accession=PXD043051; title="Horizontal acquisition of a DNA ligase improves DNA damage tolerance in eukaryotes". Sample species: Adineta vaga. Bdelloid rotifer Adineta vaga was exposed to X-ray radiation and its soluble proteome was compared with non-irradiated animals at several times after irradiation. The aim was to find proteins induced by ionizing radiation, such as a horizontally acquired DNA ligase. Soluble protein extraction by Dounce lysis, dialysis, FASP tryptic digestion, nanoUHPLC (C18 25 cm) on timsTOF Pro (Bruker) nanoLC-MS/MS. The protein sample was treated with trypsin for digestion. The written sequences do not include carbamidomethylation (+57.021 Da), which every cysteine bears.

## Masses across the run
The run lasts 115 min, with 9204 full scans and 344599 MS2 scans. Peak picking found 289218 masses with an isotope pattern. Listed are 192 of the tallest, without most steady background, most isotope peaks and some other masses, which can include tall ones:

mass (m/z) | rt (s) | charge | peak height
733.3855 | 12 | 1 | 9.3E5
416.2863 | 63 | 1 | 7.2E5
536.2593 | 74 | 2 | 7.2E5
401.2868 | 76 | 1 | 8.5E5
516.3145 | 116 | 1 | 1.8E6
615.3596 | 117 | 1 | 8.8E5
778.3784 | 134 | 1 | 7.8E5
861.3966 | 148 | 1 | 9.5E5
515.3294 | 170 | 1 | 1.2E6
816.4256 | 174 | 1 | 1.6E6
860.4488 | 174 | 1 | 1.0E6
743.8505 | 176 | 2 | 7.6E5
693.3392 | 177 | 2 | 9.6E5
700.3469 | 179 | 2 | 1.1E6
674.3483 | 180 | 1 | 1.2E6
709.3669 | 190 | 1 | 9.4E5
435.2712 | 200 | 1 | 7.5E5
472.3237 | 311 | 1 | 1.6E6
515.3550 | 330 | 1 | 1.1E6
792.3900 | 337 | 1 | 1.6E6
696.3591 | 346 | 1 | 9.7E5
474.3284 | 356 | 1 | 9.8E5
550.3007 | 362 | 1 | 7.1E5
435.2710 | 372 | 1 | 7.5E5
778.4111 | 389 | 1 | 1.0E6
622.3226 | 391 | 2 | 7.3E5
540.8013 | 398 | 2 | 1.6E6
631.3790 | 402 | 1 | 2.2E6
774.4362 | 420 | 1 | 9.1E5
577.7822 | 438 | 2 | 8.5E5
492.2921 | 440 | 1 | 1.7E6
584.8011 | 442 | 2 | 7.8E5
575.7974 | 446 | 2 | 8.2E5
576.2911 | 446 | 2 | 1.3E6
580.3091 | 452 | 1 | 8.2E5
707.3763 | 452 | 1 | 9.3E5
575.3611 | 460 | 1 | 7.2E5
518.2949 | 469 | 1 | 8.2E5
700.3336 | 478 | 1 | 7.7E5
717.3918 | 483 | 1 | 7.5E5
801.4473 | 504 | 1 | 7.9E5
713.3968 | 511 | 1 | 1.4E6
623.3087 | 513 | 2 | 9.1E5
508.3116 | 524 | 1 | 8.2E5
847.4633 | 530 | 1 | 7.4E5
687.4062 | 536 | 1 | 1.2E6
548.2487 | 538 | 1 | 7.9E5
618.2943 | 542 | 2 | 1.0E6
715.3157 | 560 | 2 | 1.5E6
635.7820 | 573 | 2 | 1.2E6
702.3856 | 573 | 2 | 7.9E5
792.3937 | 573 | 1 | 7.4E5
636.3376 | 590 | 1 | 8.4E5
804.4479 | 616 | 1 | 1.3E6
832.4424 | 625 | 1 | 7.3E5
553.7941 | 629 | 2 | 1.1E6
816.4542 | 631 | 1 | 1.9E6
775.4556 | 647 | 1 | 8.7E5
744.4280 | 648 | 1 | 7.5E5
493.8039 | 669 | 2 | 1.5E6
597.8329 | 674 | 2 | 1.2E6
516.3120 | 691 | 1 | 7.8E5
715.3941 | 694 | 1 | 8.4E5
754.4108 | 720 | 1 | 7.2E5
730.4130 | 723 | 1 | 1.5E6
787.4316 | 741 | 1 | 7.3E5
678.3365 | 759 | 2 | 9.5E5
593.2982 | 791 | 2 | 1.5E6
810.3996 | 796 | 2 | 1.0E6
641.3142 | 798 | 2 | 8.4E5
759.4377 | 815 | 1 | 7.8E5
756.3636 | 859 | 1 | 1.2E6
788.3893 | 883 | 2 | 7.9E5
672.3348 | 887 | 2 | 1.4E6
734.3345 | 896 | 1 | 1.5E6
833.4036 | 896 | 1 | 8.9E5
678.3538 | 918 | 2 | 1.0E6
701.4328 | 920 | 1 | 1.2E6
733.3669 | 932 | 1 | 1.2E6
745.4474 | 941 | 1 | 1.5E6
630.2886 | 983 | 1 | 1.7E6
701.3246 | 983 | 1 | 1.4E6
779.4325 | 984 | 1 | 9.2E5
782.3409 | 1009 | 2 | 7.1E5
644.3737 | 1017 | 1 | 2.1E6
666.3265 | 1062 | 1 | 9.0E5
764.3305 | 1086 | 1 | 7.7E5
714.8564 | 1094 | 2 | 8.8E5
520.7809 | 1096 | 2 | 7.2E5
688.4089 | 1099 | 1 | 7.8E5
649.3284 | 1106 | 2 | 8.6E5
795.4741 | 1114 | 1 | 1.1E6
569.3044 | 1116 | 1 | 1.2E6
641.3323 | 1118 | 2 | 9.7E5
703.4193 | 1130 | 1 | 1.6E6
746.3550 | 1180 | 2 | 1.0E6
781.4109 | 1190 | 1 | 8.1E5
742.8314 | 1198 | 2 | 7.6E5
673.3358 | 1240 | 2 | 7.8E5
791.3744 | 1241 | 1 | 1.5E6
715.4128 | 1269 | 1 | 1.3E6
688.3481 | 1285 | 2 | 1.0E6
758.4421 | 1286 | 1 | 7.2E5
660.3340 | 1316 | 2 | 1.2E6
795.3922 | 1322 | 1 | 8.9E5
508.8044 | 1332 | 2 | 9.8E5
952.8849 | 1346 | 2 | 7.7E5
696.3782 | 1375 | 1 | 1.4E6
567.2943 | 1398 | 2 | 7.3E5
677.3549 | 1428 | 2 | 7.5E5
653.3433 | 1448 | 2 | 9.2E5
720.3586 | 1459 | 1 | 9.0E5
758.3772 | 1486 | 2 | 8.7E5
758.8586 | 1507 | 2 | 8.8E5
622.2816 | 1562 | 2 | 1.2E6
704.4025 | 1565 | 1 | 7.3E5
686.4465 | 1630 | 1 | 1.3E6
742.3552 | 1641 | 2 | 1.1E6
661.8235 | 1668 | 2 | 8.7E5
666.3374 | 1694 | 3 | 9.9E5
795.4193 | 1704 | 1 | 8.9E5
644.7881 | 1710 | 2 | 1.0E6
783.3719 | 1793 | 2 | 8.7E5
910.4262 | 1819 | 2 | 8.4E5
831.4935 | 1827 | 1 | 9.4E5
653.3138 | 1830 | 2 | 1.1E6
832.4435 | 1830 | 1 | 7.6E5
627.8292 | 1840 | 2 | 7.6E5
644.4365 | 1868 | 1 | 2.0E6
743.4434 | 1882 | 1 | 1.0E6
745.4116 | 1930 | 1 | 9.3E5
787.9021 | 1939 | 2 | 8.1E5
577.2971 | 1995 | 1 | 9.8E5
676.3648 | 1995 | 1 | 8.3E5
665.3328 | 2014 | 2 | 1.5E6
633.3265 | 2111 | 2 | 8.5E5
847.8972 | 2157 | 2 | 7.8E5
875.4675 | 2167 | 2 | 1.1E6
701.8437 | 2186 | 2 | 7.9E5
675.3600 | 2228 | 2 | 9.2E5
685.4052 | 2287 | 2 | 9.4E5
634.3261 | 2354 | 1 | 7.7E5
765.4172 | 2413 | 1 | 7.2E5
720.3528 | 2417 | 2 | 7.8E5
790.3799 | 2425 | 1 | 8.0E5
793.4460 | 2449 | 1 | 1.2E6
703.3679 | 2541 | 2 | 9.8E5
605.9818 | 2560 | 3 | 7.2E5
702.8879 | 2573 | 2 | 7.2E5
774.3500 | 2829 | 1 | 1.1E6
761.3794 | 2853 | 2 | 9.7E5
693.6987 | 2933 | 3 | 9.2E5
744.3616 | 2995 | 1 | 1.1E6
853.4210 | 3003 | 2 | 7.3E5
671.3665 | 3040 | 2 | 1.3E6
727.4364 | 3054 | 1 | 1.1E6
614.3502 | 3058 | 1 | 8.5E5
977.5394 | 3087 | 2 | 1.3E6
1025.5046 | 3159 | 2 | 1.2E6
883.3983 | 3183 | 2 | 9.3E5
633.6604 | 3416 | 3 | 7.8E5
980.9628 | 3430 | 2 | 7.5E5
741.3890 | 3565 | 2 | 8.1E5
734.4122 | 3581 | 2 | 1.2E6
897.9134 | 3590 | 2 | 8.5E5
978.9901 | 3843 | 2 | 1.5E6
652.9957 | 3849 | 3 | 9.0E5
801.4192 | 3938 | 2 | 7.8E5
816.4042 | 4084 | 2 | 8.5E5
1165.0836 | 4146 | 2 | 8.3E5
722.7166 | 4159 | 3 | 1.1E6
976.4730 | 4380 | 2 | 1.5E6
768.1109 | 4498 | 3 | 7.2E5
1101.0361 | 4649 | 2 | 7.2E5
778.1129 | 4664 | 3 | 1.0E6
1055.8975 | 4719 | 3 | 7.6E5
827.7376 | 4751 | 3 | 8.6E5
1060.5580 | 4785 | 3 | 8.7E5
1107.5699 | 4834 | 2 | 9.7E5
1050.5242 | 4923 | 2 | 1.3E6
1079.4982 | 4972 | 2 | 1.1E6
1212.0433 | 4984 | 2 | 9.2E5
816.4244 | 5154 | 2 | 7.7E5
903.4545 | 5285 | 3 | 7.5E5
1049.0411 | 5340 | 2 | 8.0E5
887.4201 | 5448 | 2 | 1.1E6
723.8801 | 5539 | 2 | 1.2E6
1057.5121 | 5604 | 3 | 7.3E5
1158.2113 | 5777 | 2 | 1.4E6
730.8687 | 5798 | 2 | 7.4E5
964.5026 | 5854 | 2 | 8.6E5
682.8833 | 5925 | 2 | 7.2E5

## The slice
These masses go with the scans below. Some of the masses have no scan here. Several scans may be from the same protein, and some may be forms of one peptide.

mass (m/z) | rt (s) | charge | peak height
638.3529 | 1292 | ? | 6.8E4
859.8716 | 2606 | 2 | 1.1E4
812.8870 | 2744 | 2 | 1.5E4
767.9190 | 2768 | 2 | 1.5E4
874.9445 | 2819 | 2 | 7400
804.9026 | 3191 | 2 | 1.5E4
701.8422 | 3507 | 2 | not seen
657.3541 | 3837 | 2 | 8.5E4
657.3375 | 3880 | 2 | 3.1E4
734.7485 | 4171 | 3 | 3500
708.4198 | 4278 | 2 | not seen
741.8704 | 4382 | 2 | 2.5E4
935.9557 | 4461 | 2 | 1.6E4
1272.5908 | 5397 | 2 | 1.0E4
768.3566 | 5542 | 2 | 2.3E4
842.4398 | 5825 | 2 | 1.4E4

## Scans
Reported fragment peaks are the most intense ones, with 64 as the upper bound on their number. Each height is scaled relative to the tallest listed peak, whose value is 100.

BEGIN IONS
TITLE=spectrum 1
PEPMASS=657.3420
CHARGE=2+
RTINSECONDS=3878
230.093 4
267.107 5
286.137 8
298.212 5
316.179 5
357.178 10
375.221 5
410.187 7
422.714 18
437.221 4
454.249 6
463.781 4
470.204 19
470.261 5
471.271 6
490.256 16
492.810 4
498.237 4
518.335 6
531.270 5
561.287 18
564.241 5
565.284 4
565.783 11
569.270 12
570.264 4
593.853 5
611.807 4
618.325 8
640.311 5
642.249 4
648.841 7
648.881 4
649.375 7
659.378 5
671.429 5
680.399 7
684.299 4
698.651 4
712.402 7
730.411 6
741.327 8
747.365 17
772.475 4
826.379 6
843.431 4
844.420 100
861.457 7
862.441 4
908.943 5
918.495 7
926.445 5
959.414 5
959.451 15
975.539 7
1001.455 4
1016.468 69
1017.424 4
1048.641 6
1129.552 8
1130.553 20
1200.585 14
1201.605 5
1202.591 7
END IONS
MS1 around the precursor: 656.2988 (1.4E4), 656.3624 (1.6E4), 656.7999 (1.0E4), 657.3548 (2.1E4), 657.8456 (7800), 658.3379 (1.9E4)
Labelled peaks: y3 = 375.221, y4 = 490.256, y5 = 561.287, y6 = 747.365, y7 = 844.420, y7^2+ = 422.714, y8 = 959.451, y9 = 1016.468, y10 = 1129.552, y10^2+ = 565.284, y11 = 1200.585, b3 = 298.212, b5 = 470.261, internal LGD = 286.137, internal ALGD = 357.178, internal DPWA = 470.204, internal PWADV = 569.270
Peptide matches:
* IALGDPWADVEK, almost certain
From: GH18 domain-containing protein (EDS130_LOCUS19625, A0A815RIE0, Adineta ricciae)

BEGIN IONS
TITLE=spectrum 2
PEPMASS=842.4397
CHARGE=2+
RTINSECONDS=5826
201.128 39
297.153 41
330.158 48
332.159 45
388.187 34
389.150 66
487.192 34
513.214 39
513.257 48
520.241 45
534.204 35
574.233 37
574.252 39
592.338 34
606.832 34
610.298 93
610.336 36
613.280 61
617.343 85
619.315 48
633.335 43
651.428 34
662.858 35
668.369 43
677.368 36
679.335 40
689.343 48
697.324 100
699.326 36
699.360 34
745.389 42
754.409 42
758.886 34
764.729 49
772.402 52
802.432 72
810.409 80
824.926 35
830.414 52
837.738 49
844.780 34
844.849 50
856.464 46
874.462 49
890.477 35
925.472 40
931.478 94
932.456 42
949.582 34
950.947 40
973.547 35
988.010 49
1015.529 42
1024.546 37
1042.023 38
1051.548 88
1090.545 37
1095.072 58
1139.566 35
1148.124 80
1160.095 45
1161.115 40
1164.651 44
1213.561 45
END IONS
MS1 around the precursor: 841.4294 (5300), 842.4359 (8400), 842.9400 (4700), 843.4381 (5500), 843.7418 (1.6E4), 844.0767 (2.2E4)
Labelled peaks: no ion series assigned
Peptide matches: none found

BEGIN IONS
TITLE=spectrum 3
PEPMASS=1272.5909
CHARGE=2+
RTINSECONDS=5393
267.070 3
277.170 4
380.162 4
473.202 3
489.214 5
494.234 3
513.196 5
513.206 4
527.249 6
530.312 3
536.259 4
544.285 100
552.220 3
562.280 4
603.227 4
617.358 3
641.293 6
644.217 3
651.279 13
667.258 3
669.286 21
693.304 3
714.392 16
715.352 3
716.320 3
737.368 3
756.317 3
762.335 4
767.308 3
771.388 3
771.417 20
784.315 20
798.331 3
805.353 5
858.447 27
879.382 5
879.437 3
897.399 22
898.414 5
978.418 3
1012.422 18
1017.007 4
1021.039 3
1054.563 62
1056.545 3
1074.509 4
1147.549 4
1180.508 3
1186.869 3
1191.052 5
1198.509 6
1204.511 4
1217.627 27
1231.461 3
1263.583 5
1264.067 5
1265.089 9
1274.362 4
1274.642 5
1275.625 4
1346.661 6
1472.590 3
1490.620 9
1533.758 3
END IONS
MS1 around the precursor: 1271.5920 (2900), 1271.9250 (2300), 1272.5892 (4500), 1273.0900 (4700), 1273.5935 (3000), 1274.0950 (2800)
Labelled peaks: y5 = 544.285, y7 = 714.392, y8 = 771.417, y9 = 858.447, y11 = 1054.563, y12 = 1217.627, y13 = 1346.661, y21^2+ = 1147.549, y22^2+ = 1191.052, b4 = 513.196, b6 = 669.286, b7 = 784.315, b8 = 897.399, b9 = 1012.422, b10 = 1198.509, b12 = 1490.620, y5-17 = 527.249, b3-18 = 380.162, b6-18 = 651.279, b8-18 = 879.382, b10-18 = 1180.508, b12-18 = 1472.590, a6 = 641.293, a7 = 756.317, parent-18^2+ = 1263.583, parent-17^2+ = 1264.067
Peptide matches:
* YSFDGVDIDWEYPVSGGLPGNTR, almost certain
From: GH18 domain-containing protein (EDS130_LOCUS19625, A0A815RIE0, Adineta ricciae)

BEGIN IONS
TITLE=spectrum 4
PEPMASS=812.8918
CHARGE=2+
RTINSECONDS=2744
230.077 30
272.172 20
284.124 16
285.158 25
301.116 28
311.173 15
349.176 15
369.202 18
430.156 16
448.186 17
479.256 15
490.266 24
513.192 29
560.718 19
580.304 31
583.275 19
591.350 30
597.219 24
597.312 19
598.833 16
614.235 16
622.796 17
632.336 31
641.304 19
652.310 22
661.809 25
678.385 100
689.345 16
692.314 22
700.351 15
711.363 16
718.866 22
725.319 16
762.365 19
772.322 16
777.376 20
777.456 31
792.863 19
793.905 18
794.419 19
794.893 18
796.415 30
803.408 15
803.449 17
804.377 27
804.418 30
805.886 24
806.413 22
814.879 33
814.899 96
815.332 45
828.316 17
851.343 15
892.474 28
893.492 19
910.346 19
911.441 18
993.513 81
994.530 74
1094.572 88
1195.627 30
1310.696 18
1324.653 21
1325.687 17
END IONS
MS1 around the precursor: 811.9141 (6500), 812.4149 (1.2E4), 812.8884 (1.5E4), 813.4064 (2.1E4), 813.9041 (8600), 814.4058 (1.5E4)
Labelled peaks: y6 = 678.385, y7 = 777.456, y8 = 892.474, y9 = 993.513, y10 = 1094.572, y11 = 1195.627, y12 = 1324.653, b2 = 230.077, b3 = 301.116, b4 = 430.156, y13-18^2+ = 689.345, b5-18 = 513.192, b6-18 = 614.235, parent-17^2+ = 804.377
Peptide matches:
* NDAETTTDVAP[+15.9949]SFIK, less likely
From: GH18 domain-containing protein (EDS130_LOCUS19625, A0A815RIE0, Adineta ricciae), if the peptide is right

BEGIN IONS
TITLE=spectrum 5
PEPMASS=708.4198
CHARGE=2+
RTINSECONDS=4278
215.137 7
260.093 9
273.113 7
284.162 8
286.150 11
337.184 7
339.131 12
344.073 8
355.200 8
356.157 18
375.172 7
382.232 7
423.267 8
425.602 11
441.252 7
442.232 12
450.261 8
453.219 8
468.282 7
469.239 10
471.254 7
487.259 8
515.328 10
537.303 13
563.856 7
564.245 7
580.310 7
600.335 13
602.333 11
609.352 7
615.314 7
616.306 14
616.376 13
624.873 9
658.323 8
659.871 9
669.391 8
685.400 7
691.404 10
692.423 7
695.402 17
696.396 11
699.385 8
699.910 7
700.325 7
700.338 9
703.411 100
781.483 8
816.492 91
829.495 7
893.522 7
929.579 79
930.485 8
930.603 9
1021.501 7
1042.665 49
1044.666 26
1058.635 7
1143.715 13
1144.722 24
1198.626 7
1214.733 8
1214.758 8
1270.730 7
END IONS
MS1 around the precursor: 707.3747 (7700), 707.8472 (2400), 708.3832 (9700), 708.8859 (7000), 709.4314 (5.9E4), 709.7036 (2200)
Labelled peaks: y4 = 515.328, y5 = 616.376, y6 = 703.411, y7 = 816.492, y8 = 929.579, y9 = 1042.665, y10 = 1143.715, y11 = 1214.758, b5 = 487.259, b6 = 600.335, y2-17 = 286.150, y6-18 = 685.400, y10-17^2+ = 563.856, b4-18 = 356.157, b5-18 = 469.239, b7-18 = 695.402, b7-17 = 696.396, parent-17^2+ = 699.910, internal TL = 215.137
Peptide matches:
* NSATLLLSTIVQR, almost certain
From: tRNA (32-2'-O)-methyltransferase regulator THADA (EDS130_LOCUS20826, A0A814Q882, Adineta ricciae)

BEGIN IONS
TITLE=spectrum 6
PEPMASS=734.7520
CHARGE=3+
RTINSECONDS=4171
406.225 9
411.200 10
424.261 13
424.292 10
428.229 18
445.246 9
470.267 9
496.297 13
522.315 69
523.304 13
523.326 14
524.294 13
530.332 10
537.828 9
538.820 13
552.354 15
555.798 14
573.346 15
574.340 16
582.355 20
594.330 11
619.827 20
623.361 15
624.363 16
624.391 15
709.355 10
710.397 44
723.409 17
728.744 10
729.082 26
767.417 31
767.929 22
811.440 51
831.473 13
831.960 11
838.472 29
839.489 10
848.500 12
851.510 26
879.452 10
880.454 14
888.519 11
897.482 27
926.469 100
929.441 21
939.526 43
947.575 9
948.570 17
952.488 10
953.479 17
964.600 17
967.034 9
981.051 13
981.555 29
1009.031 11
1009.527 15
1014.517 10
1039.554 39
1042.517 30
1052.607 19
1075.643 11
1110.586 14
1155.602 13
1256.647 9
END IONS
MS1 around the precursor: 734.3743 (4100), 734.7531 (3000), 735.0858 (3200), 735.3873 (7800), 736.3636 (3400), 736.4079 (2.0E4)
Labelled peaks: y5 = 623.361, y6 = 710.397, y7 = 811.440, y7^2+ = 406.225, y8 = 926.469, y9 = 1039.554, y10 = 1110.586, y10^2+ = 555.798, y11^2+ = 619.827, y14^2+ = 767.417, y15^2+ = 831.473, y17^2+ = 981.051, b3 = 428.229, b8 = 964.600, b10^2+ = 582.355, b3-17 = 411.200, b4-18 = 523.304, b4-17 = 524.294, b7-17 = 848.500, b7-18^2+ = 424.261, b8-17 = 947.575, b9-17 = 1075.643, b9-18^2+ = 537.828, b10-18^2+ = 573.346, parent-18^3+ = 728.744, parent-17^3+ = 729.082, internal KPVV = 424.292, y17^2+ M+1 = 981.555
Peptide matches:
* QIWLKPVVQALDTSSPLHR[+14.0157], less likely
From: tRNA (32-2'-O)-methyltransferase regulator THADA (EDS130_LOCUS20826, A0A814Q882, Adineta ricciae), if the peptide is right

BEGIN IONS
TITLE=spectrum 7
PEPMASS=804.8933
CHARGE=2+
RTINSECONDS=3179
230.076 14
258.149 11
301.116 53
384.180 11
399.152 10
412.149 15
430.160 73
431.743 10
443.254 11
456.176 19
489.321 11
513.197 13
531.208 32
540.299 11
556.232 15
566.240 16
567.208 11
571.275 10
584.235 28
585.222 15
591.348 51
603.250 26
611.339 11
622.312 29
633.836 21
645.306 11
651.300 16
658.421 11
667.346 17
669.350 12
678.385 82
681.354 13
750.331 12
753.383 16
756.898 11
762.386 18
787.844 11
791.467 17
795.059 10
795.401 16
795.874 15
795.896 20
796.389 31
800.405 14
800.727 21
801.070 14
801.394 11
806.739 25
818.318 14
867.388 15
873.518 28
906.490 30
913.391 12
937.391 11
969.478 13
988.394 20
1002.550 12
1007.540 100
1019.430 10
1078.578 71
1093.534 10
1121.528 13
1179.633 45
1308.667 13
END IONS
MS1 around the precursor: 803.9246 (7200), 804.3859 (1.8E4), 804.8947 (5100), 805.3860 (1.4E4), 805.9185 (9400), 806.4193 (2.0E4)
Labelled peaks: y5 = 591.348, y10 = 1078.578, y11 = 1179.633, y12 = 1308.667, b2 = 230.076, b3 = 301.116, b4 = 430.160, b5 = 531.208, y13-18^2+ = 681.354, b4-18 = 412.149, b5-18 = 513.197, parent-18^2+ = 795.896, parent-17^2+ = 796.389
Peptide matches:
* NDAETTTDVAPSFIK, more likely than not
From: GH18 domain-containing protein (EDS130_LOCUS19625, A0A815RIE0, Adineta ricciae), if the peptide is right

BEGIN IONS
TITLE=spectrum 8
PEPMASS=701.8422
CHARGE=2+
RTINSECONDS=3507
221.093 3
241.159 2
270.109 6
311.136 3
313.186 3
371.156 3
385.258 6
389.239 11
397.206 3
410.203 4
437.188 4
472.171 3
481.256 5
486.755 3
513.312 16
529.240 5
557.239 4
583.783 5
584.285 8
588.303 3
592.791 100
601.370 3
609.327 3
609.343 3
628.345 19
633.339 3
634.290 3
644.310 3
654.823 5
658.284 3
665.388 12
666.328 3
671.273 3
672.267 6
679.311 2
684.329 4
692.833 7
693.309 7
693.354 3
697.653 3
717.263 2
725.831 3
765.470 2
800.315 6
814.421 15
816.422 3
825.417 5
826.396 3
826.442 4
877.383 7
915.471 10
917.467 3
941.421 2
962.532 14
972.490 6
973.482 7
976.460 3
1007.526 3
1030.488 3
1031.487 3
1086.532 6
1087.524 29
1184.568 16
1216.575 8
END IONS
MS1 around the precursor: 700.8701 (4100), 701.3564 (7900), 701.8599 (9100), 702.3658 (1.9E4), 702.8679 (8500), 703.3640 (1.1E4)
Labelled peaks: y3 = 385.258, y4 = 513.312, y5 = 628.345, y6 = 814.421, y7 = 915.471, y8 = 1030.488, y9 = 1087.524, y10 = 1184.568, y10^2+ = 592.791, y11^2+ = 666.328, y10-18^2+ = 583.783, y10-17^2+ = 584.285, parent-18^2+ = 692.833, internal PGD = 270.109, internal PGDT = 371.156, internal PGDTW = 557.239, internal PGDTWD = 672.267, y8 M+1 = 1031.487
Peptide matches:
* AFPGDTWDQPLR, almost certain
From: a variant or close relative of GH18 domain-containing protein (EDS130_LOCUS19625, A0A815RIE0, Adineta ricciae)
Apparently also in the isolation window: SVENFCYILEK [z=2] - y3 = 389.239, y5 = 665.388, y6 = 825.417, y7 = 972.490, y8 = 1086.532

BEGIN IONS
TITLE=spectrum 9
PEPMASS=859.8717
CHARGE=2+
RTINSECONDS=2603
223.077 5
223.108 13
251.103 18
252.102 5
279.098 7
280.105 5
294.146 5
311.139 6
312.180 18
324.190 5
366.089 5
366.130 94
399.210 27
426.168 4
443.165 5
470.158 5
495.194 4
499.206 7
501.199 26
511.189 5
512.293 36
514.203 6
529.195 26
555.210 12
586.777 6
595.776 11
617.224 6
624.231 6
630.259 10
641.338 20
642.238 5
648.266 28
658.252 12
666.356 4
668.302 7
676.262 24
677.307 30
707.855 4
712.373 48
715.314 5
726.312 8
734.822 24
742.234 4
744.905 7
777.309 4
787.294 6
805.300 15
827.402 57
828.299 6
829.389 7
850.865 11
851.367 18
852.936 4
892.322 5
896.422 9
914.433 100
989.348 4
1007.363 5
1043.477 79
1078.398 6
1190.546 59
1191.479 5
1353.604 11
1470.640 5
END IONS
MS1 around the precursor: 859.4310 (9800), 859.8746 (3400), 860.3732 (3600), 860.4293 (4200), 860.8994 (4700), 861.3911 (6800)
Labelled peaks: y2 = 312.180, y3 = 399.210, y4 = 512.293, y5 = 641.338, y6 = 712.373, y7 = 827.402, y8 = 914.433, y9 = 1043.477, y10 = 1190.546, y10^2+ = 595.776, y11 = 1353.604, y11^2+ = 677.307, y12^2+ = 734.822, b2 = 251.103, b3 = 366.130, b4 = 529.195, b5 = 676.262, b6 = 805.300, b8 = 1007.363, b9 = 1078.398, y8-18 = 896.422, y11-18^2+ = 668.302, y12-17^2+ = 726.312, b5-18 = 658.252, b6-18 = 787.294, b8-18 = 989.348, a2 = 223.108, a4 = 501.199, a5 = 648.266, a6 = 777.309, parent-18^2+ = 850.865, internal YN[+0.9840] = 279.098, internal YF = 311.139, internal N[+0.9840]YF = 426.168, internal N[+0.9840]YFE = 555.210, parent-18^2+ M+1 = 851.367
Peptide matches:
* SYN[+0.9840]YFESDAELSHR, almost certain
From: Poly(A) polymerase (EDS130_LOCUS27515, A0A814ZDC4, Adineta ricciae)

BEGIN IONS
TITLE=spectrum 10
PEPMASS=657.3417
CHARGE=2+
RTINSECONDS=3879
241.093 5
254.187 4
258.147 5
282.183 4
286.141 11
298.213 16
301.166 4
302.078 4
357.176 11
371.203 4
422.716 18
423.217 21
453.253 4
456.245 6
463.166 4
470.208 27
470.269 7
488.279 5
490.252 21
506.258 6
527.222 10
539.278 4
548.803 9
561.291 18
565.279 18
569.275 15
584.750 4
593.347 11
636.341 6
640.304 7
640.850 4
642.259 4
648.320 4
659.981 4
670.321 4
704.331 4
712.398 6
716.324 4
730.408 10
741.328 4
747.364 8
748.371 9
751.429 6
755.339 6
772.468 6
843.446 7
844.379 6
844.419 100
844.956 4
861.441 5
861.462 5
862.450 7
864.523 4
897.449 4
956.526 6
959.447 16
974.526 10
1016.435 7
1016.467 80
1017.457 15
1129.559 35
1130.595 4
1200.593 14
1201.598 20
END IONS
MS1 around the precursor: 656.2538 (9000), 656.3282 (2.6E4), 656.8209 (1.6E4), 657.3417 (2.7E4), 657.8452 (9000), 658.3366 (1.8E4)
Same precursor as scan 1 and at about the same time. Recurring here: scan 1's y6, y7, y7^2+, y8, y9, y10, y10^2+ and y11.
Labelled peaks: y4 = 490.252, y5 = 561.291, y6 = 747.364, y7 = 844.419, y7^2+ = 422.716, y8 = 959.447, y9 = 1016.467, y10 = 1129.559, y10^2+ = 565.279, y11 = 1200.593, b3 = 298.213, b5 = 470.269, y2-18 = 258.147, internal LGD = 286.141, internal ALGD = 357.176, internal DPWA = 470.208, internal PWADV = 569.275, y11 M+1 = 1201.598
Peptide matches:
* IALGDPWADVEK, almost certain
From: GH18 domain-containing protein (EDS130_LOCUS19625, A0A815RIE0, Adineta ricciae)

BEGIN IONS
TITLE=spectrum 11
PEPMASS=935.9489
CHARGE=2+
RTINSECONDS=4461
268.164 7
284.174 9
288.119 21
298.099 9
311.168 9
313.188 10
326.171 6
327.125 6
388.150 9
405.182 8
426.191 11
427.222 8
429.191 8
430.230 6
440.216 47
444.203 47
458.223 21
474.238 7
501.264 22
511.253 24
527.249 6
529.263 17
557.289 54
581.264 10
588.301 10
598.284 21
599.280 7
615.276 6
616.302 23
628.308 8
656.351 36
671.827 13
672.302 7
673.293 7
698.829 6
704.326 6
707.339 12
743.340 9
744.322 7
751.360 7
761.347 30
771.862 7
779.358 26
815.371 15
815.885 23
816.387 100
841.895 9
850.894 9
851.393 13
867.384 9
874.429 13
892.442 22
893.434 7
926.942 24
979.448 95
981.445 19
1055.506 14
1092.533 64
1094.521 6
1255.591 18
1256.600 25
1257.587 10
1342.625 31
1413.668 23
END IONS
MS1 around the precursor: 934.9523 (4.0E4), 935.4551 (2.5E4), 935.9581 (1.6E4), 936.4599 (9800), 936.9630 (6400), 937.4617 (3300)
Labelled peaks: y2 = 284.174, y3 = 444.203, y4 = 557.289, y5 = 656.351, y6 = 816.387, y7 = 979.448, y8 = 1092.533, y9 = 1255.591, y9^2+ = 628.308, y10 = 1342.625, y10^2+ = 671.827, y11 = 1413.668, y11^2+ = 707.339, y12^2+ = 771.862, y13^2+ = 815.371, y14^2+ = 850.894, b5 = 458.223, b6 = 529.263, b7 = 616.302, b8 = 779.358, b9 = 892.442, b10 = 1055.506, y3-18 = 426.191, y11-17^2+ = 698.829, y14-18^2+ = 841.895, b4-18 = 311.168, b5-18 = 440.216, b6-18 = 511.253, b7-18 = 598.284, b8-18 = 761.347, b9-18 = 874.429, a5 = 430.230, a6 = 501.264, a7 = 588.301, a8 = 751.360, parent-18^2+ = 926.942, internal ASE = 288.119, internal CH = 298.099, internal SYLY = 527.249, y14^2+ M+1 = 851.393, y9 M+1 = 1256.600
Peptide matches:
* GLASEASYLYCVLCHK, almost certain
From: tRNA (32-2'-O)-methyltransferase regulator THADA (EDS130_LOCUS20826, A0A814Q882, Adineta ricciae)

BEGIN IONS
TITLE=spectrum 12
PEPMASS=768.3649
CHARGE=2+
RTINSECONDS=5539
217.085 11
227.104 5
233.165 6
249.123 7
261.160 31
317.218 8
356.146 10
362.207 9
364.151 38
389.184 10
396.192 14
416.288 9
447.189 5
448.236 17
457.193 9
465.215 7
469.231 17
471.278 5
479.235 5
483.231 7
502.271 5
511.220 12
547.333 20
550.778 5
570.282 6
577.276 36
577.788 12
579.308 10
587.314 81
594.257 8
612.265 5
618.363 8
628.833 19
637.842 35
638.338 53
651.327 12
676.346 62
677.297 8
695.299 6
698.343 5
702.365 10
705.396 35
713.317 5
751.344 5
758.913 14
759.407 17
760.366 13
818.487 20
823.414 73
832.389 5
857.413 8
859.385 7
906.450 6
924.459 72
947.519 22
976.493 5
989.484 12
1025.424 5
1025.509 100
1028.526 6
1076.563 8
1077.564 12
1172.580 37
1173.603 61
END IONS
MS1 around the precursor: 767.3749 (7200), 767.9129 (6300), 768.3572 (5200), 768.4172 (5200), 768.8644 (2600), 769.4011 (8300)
Labelled peaks: y3 = 448.236, y4 = 577.276, y5 = 676.346, y6 = 823.414, y7 = 924.459, y8 = 1025.509, y9 = 1172.580, b2 = 217.085, b3 = 364.151, b4 = 511.220, b5 = 612.265, b6 = 713.317, y7-18 = 906.450, y9-18^2+ = 577.788, y10-18^2+ = 651.327, b5-18 = 594.257, b6-18 = 695.299, internal FT = 249.123, internal FFT = 396.192
Peptide matches:
* TDFFTTFVECLR, almost certain
From: Poly(A) polymerase (EDS130_LOCUS27515, A0A814ZDC4, Adineta ricciae)
Apparently also in the isolation window: LFTPEEISAMVLGK [z=2] - b2 = 261.160, y3 = 317.218, b3 = 362.207, y4 = 416.288, y6 = 618.363, y7 = 705.396, y8 = 818.487, y9 = 947.519, y10 = 1076.563

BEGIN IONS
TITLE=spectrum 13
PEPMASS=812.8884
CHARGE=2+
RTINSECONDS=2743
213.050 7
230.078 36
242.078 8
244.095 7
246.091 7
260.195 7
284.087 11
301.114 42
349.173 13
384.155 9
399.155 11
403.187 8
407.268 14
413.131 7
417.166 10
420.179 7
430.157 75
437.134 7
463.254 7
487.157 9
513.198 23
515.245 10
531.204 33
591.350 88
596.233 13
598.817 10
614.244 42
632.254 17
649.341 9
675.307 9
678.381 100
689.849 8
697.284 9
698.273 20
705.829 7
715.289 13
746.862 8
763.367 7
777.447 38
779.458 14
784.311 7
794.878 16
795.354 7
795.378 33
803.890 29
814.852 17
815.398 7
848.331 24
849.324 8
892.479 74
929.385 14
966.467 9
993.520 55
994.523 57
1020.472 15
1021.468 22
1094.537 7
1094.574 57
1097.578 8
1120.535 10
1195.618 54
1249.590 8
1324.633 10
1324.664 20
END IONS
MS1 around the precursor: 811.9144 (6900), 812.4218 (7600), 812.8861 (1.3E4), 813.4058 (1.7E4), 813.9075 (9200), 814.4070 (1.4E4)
Labelled peaks: no ion series assigned
Peptide matches: no peptide assigned

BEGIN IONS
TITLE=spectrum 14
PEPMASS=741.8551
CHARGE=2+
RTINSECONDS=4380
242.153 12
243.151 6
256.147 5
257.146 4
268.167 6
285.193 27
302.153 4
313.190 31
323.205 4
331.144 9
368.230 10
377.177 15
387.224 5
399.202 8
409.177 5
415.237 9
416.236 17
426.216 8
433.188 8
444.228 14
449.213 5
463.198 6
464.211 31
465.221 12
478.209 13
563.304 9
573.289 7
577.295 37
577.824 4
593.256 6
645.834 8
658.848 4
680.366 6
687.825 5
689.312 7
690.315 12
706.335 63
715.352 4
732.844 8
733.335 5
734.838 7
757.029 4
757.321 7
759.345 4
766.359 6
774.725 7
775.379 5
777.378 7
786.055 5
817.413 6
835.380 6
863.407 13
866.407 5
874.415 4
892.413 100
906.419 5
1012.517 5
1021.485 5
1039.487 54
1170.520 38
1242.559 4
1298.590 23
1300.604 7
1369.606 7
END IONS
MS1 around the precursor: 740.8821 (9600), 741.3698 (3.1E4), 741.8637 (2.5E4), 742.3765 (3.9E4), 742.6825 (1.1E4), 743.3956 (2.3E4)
Labelled peaks: y3 = 377.177, y4 = 464.211, y5 = 577.295, y6 = 706.335, y7 = 892.413, y8 = 1039.487, y9 = 1170.520, y11 = 1298.590, y12 = 1369.606, b3 = 242.153, b4 = 313.190, b5 = 444.228, b7 = 777.378, b8 = 906.419, y6-17 = 689.312, y7-18 = 874.415, y8-18 = 1021.485, b5-18 = 426.216, b6-18 = 573.289, a4 = 285.193, a5 = 416.236, parent-18^2+ = 732.844, parent-17^2+ = 733.335, internal AGAM = 331.144, internal FWE = 463.198
Peptide matches:
* LAGAMFWELSSDR, almost certain
From: a variant or close relative of GH18 domain-containing protein (EDS130_LOCUS19625, A0A815RIE0, Adineta ricciae)

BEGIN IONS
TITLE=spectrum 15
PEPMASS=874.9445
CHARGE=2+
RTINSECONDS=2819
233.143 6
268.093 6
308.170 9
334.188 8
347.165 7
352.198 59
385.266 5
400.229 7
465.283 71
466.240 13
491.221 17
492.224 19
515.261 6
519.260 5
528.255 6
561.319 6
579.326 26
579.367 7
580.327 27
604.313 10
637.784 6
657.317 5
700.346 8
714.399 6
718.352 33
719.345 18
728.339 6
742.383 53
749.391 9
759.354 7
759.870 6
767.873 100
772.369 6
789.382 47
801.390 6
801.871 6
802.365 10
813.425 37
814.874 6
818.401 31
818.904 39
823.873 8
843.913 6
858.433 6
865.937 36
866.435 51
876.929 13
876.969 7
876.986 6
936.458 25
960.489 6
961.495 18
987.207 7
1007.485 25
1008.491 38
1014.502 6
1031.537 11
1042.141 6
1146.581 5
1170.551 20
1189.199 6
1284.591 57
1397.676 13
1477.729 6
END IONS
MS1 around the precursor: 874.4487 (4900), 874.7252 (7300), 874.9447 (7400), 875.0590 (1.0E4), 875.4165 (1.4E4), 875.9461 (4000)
Labelled peaks: y3 = 347.165, y5 = 491.221, y6 = 604.313, y7 = 718.352, y8 = 789.382, y9 = 936.458, y10 = 1007.485, y11 = 1170.551, y12 = 1284.591, y13 = 1397.676, y14^2+ = 767.873, y15^2+ = 818.401, b3 = 352.198, b4 = 465.283, b5 = 579.326, b6 = 742.383, b7 = 813.425, b8 = 960.489, b9 = 1031.537, y7-18 = 700.346, y8-17 = 772.369, y14-17^2+ = 759.354, b3-18 = 334.188, b5-18 = 561.319, b9-17 = 1014.502, parent-18^2+ = 865.937, parent-17^2+ = 866.435, internal THIN = 466.240, internal HINY = 528.255, y15^2+ M+1 = 818.904
Peptide matches:
* ITHINYAFANIGSDGR, almost certain
From: GH18 domain-containing protein (EDS130_LOCUS19625, A0A815RIE0, Adineta ricciae)

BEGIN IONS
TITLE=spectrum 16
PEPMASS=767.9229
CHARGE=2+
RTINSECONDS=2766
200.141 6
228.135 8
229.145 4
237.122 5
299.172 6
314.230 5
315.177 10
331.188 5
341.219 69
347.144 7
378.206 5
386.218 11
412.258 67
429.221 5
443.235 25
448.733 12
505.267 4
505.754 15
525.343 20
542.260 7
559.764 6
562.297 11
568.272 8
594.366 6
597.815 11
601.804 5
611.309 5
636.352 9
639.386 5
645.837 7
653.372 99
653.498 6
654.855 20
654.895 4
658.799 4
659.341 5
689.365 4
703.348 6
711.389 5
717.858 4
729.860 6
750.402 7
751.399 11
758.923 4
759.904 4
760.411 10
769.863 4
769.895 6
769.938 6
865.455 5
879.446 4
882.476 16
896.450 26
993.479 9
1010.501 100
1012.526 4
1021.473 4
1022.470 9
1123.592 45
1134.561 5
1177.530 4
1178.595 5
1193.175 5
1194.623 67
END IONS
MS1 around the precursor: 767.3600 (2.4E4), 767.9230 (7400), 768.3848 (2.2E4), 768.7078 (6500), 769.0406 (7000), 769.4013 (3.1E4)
Labelled peaks: no ion series assigned
Peptide matches: no peptide assigned

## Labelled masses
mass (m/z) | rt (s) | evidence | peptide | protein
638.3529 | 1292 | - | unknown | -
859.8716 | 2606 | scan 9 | SYN[+0.9840]YFESDAELSHR | Poly(A) polymerase (A0A814ZDC4)
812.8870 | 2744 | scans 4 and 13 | NDAETTTDVAP[+15.9949]SFIK (only a guess) | GH18 domain-containing protein (A0A815RIE0), if the peptide is right
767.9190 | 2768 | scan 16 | unknown | -
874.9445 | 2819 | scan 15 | ITHINYAFANIGSDGR | GH18 domain-containing protein (A0A815RIE0)
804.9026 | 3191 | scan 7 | NDAETTTDVAPSFIK (uncertain) | GH18 domain-containing protein (A0A815RIE0), if the peptide is right
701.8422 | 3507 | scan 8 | AFPGDTWDQPLR | a variant or close relative of GH18 domain-containing protein (A0A815RIE0)
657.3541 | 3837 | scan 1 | IALGDPWADVEK | GH18 domain-containing protein (A0A815RIE0)
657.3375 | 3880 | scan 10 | IALGDPWADVEK | GH18 domain-containing protein (A0A815RIE0)
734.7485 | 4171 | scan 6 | QIWLKPVVQALDTSSPLHR[+14.0157] (only a guess) | tRNA (32-2'-O)-methyltransferase regulator THADA (A0A814Q882), if the peptide is right
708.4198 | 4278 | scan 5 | NSATLLLSTIVQR | tRNA (32-2'-O)-methyltransferase regulator THADA (A0A814Q882)
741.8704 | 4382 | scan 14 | LAGAMFWELSSDR | a variant or close relative of GH18 domain-containing protein (A0A815RIE0)
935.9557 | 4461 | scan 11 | GLASEASYLYCVLCHK | tRNA (32-2'-O)-methyltransferase regulator THADA (A0A814Q882)
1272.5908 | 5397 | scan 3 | YSFDGVDIDWEYPVSGGLPGNTR | GH18 domain-containing protein (A0A815RIE0)
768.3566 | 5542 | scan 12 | TDFFTTFVECLR | Poly(A) polymerase (A0A814ZDC4)
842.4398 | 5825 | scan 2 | unknown | -

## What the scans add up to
- Scans 1, 3, 8, 10, 14 and 15: 5 peptides of GH18 domain-containing protein (EDS130_LOCUS19625, A0A815RIE0, Adineta ricciae) or of its close relatives. Scans 4 and 7 may belong here too.
- Scans 5 and 11: 2 peptides of tRNA (32-2'-O)-methyltransferase regulator THADA (EDS130_LOCUS20826, A0A814Q882, Adineta ricciae). These scans cover residues 407-422 and 1089-1101 of its 1779 residues. Scan 6 may belong here too.
- Scans 9 and 12: 2 peptides of Poly(A) polymerase (EDS130_LOCUS27515, A0A814ZDC4, Adineta ricciae). These scans cover residues 65-78 and 144-155 of its 611 residues.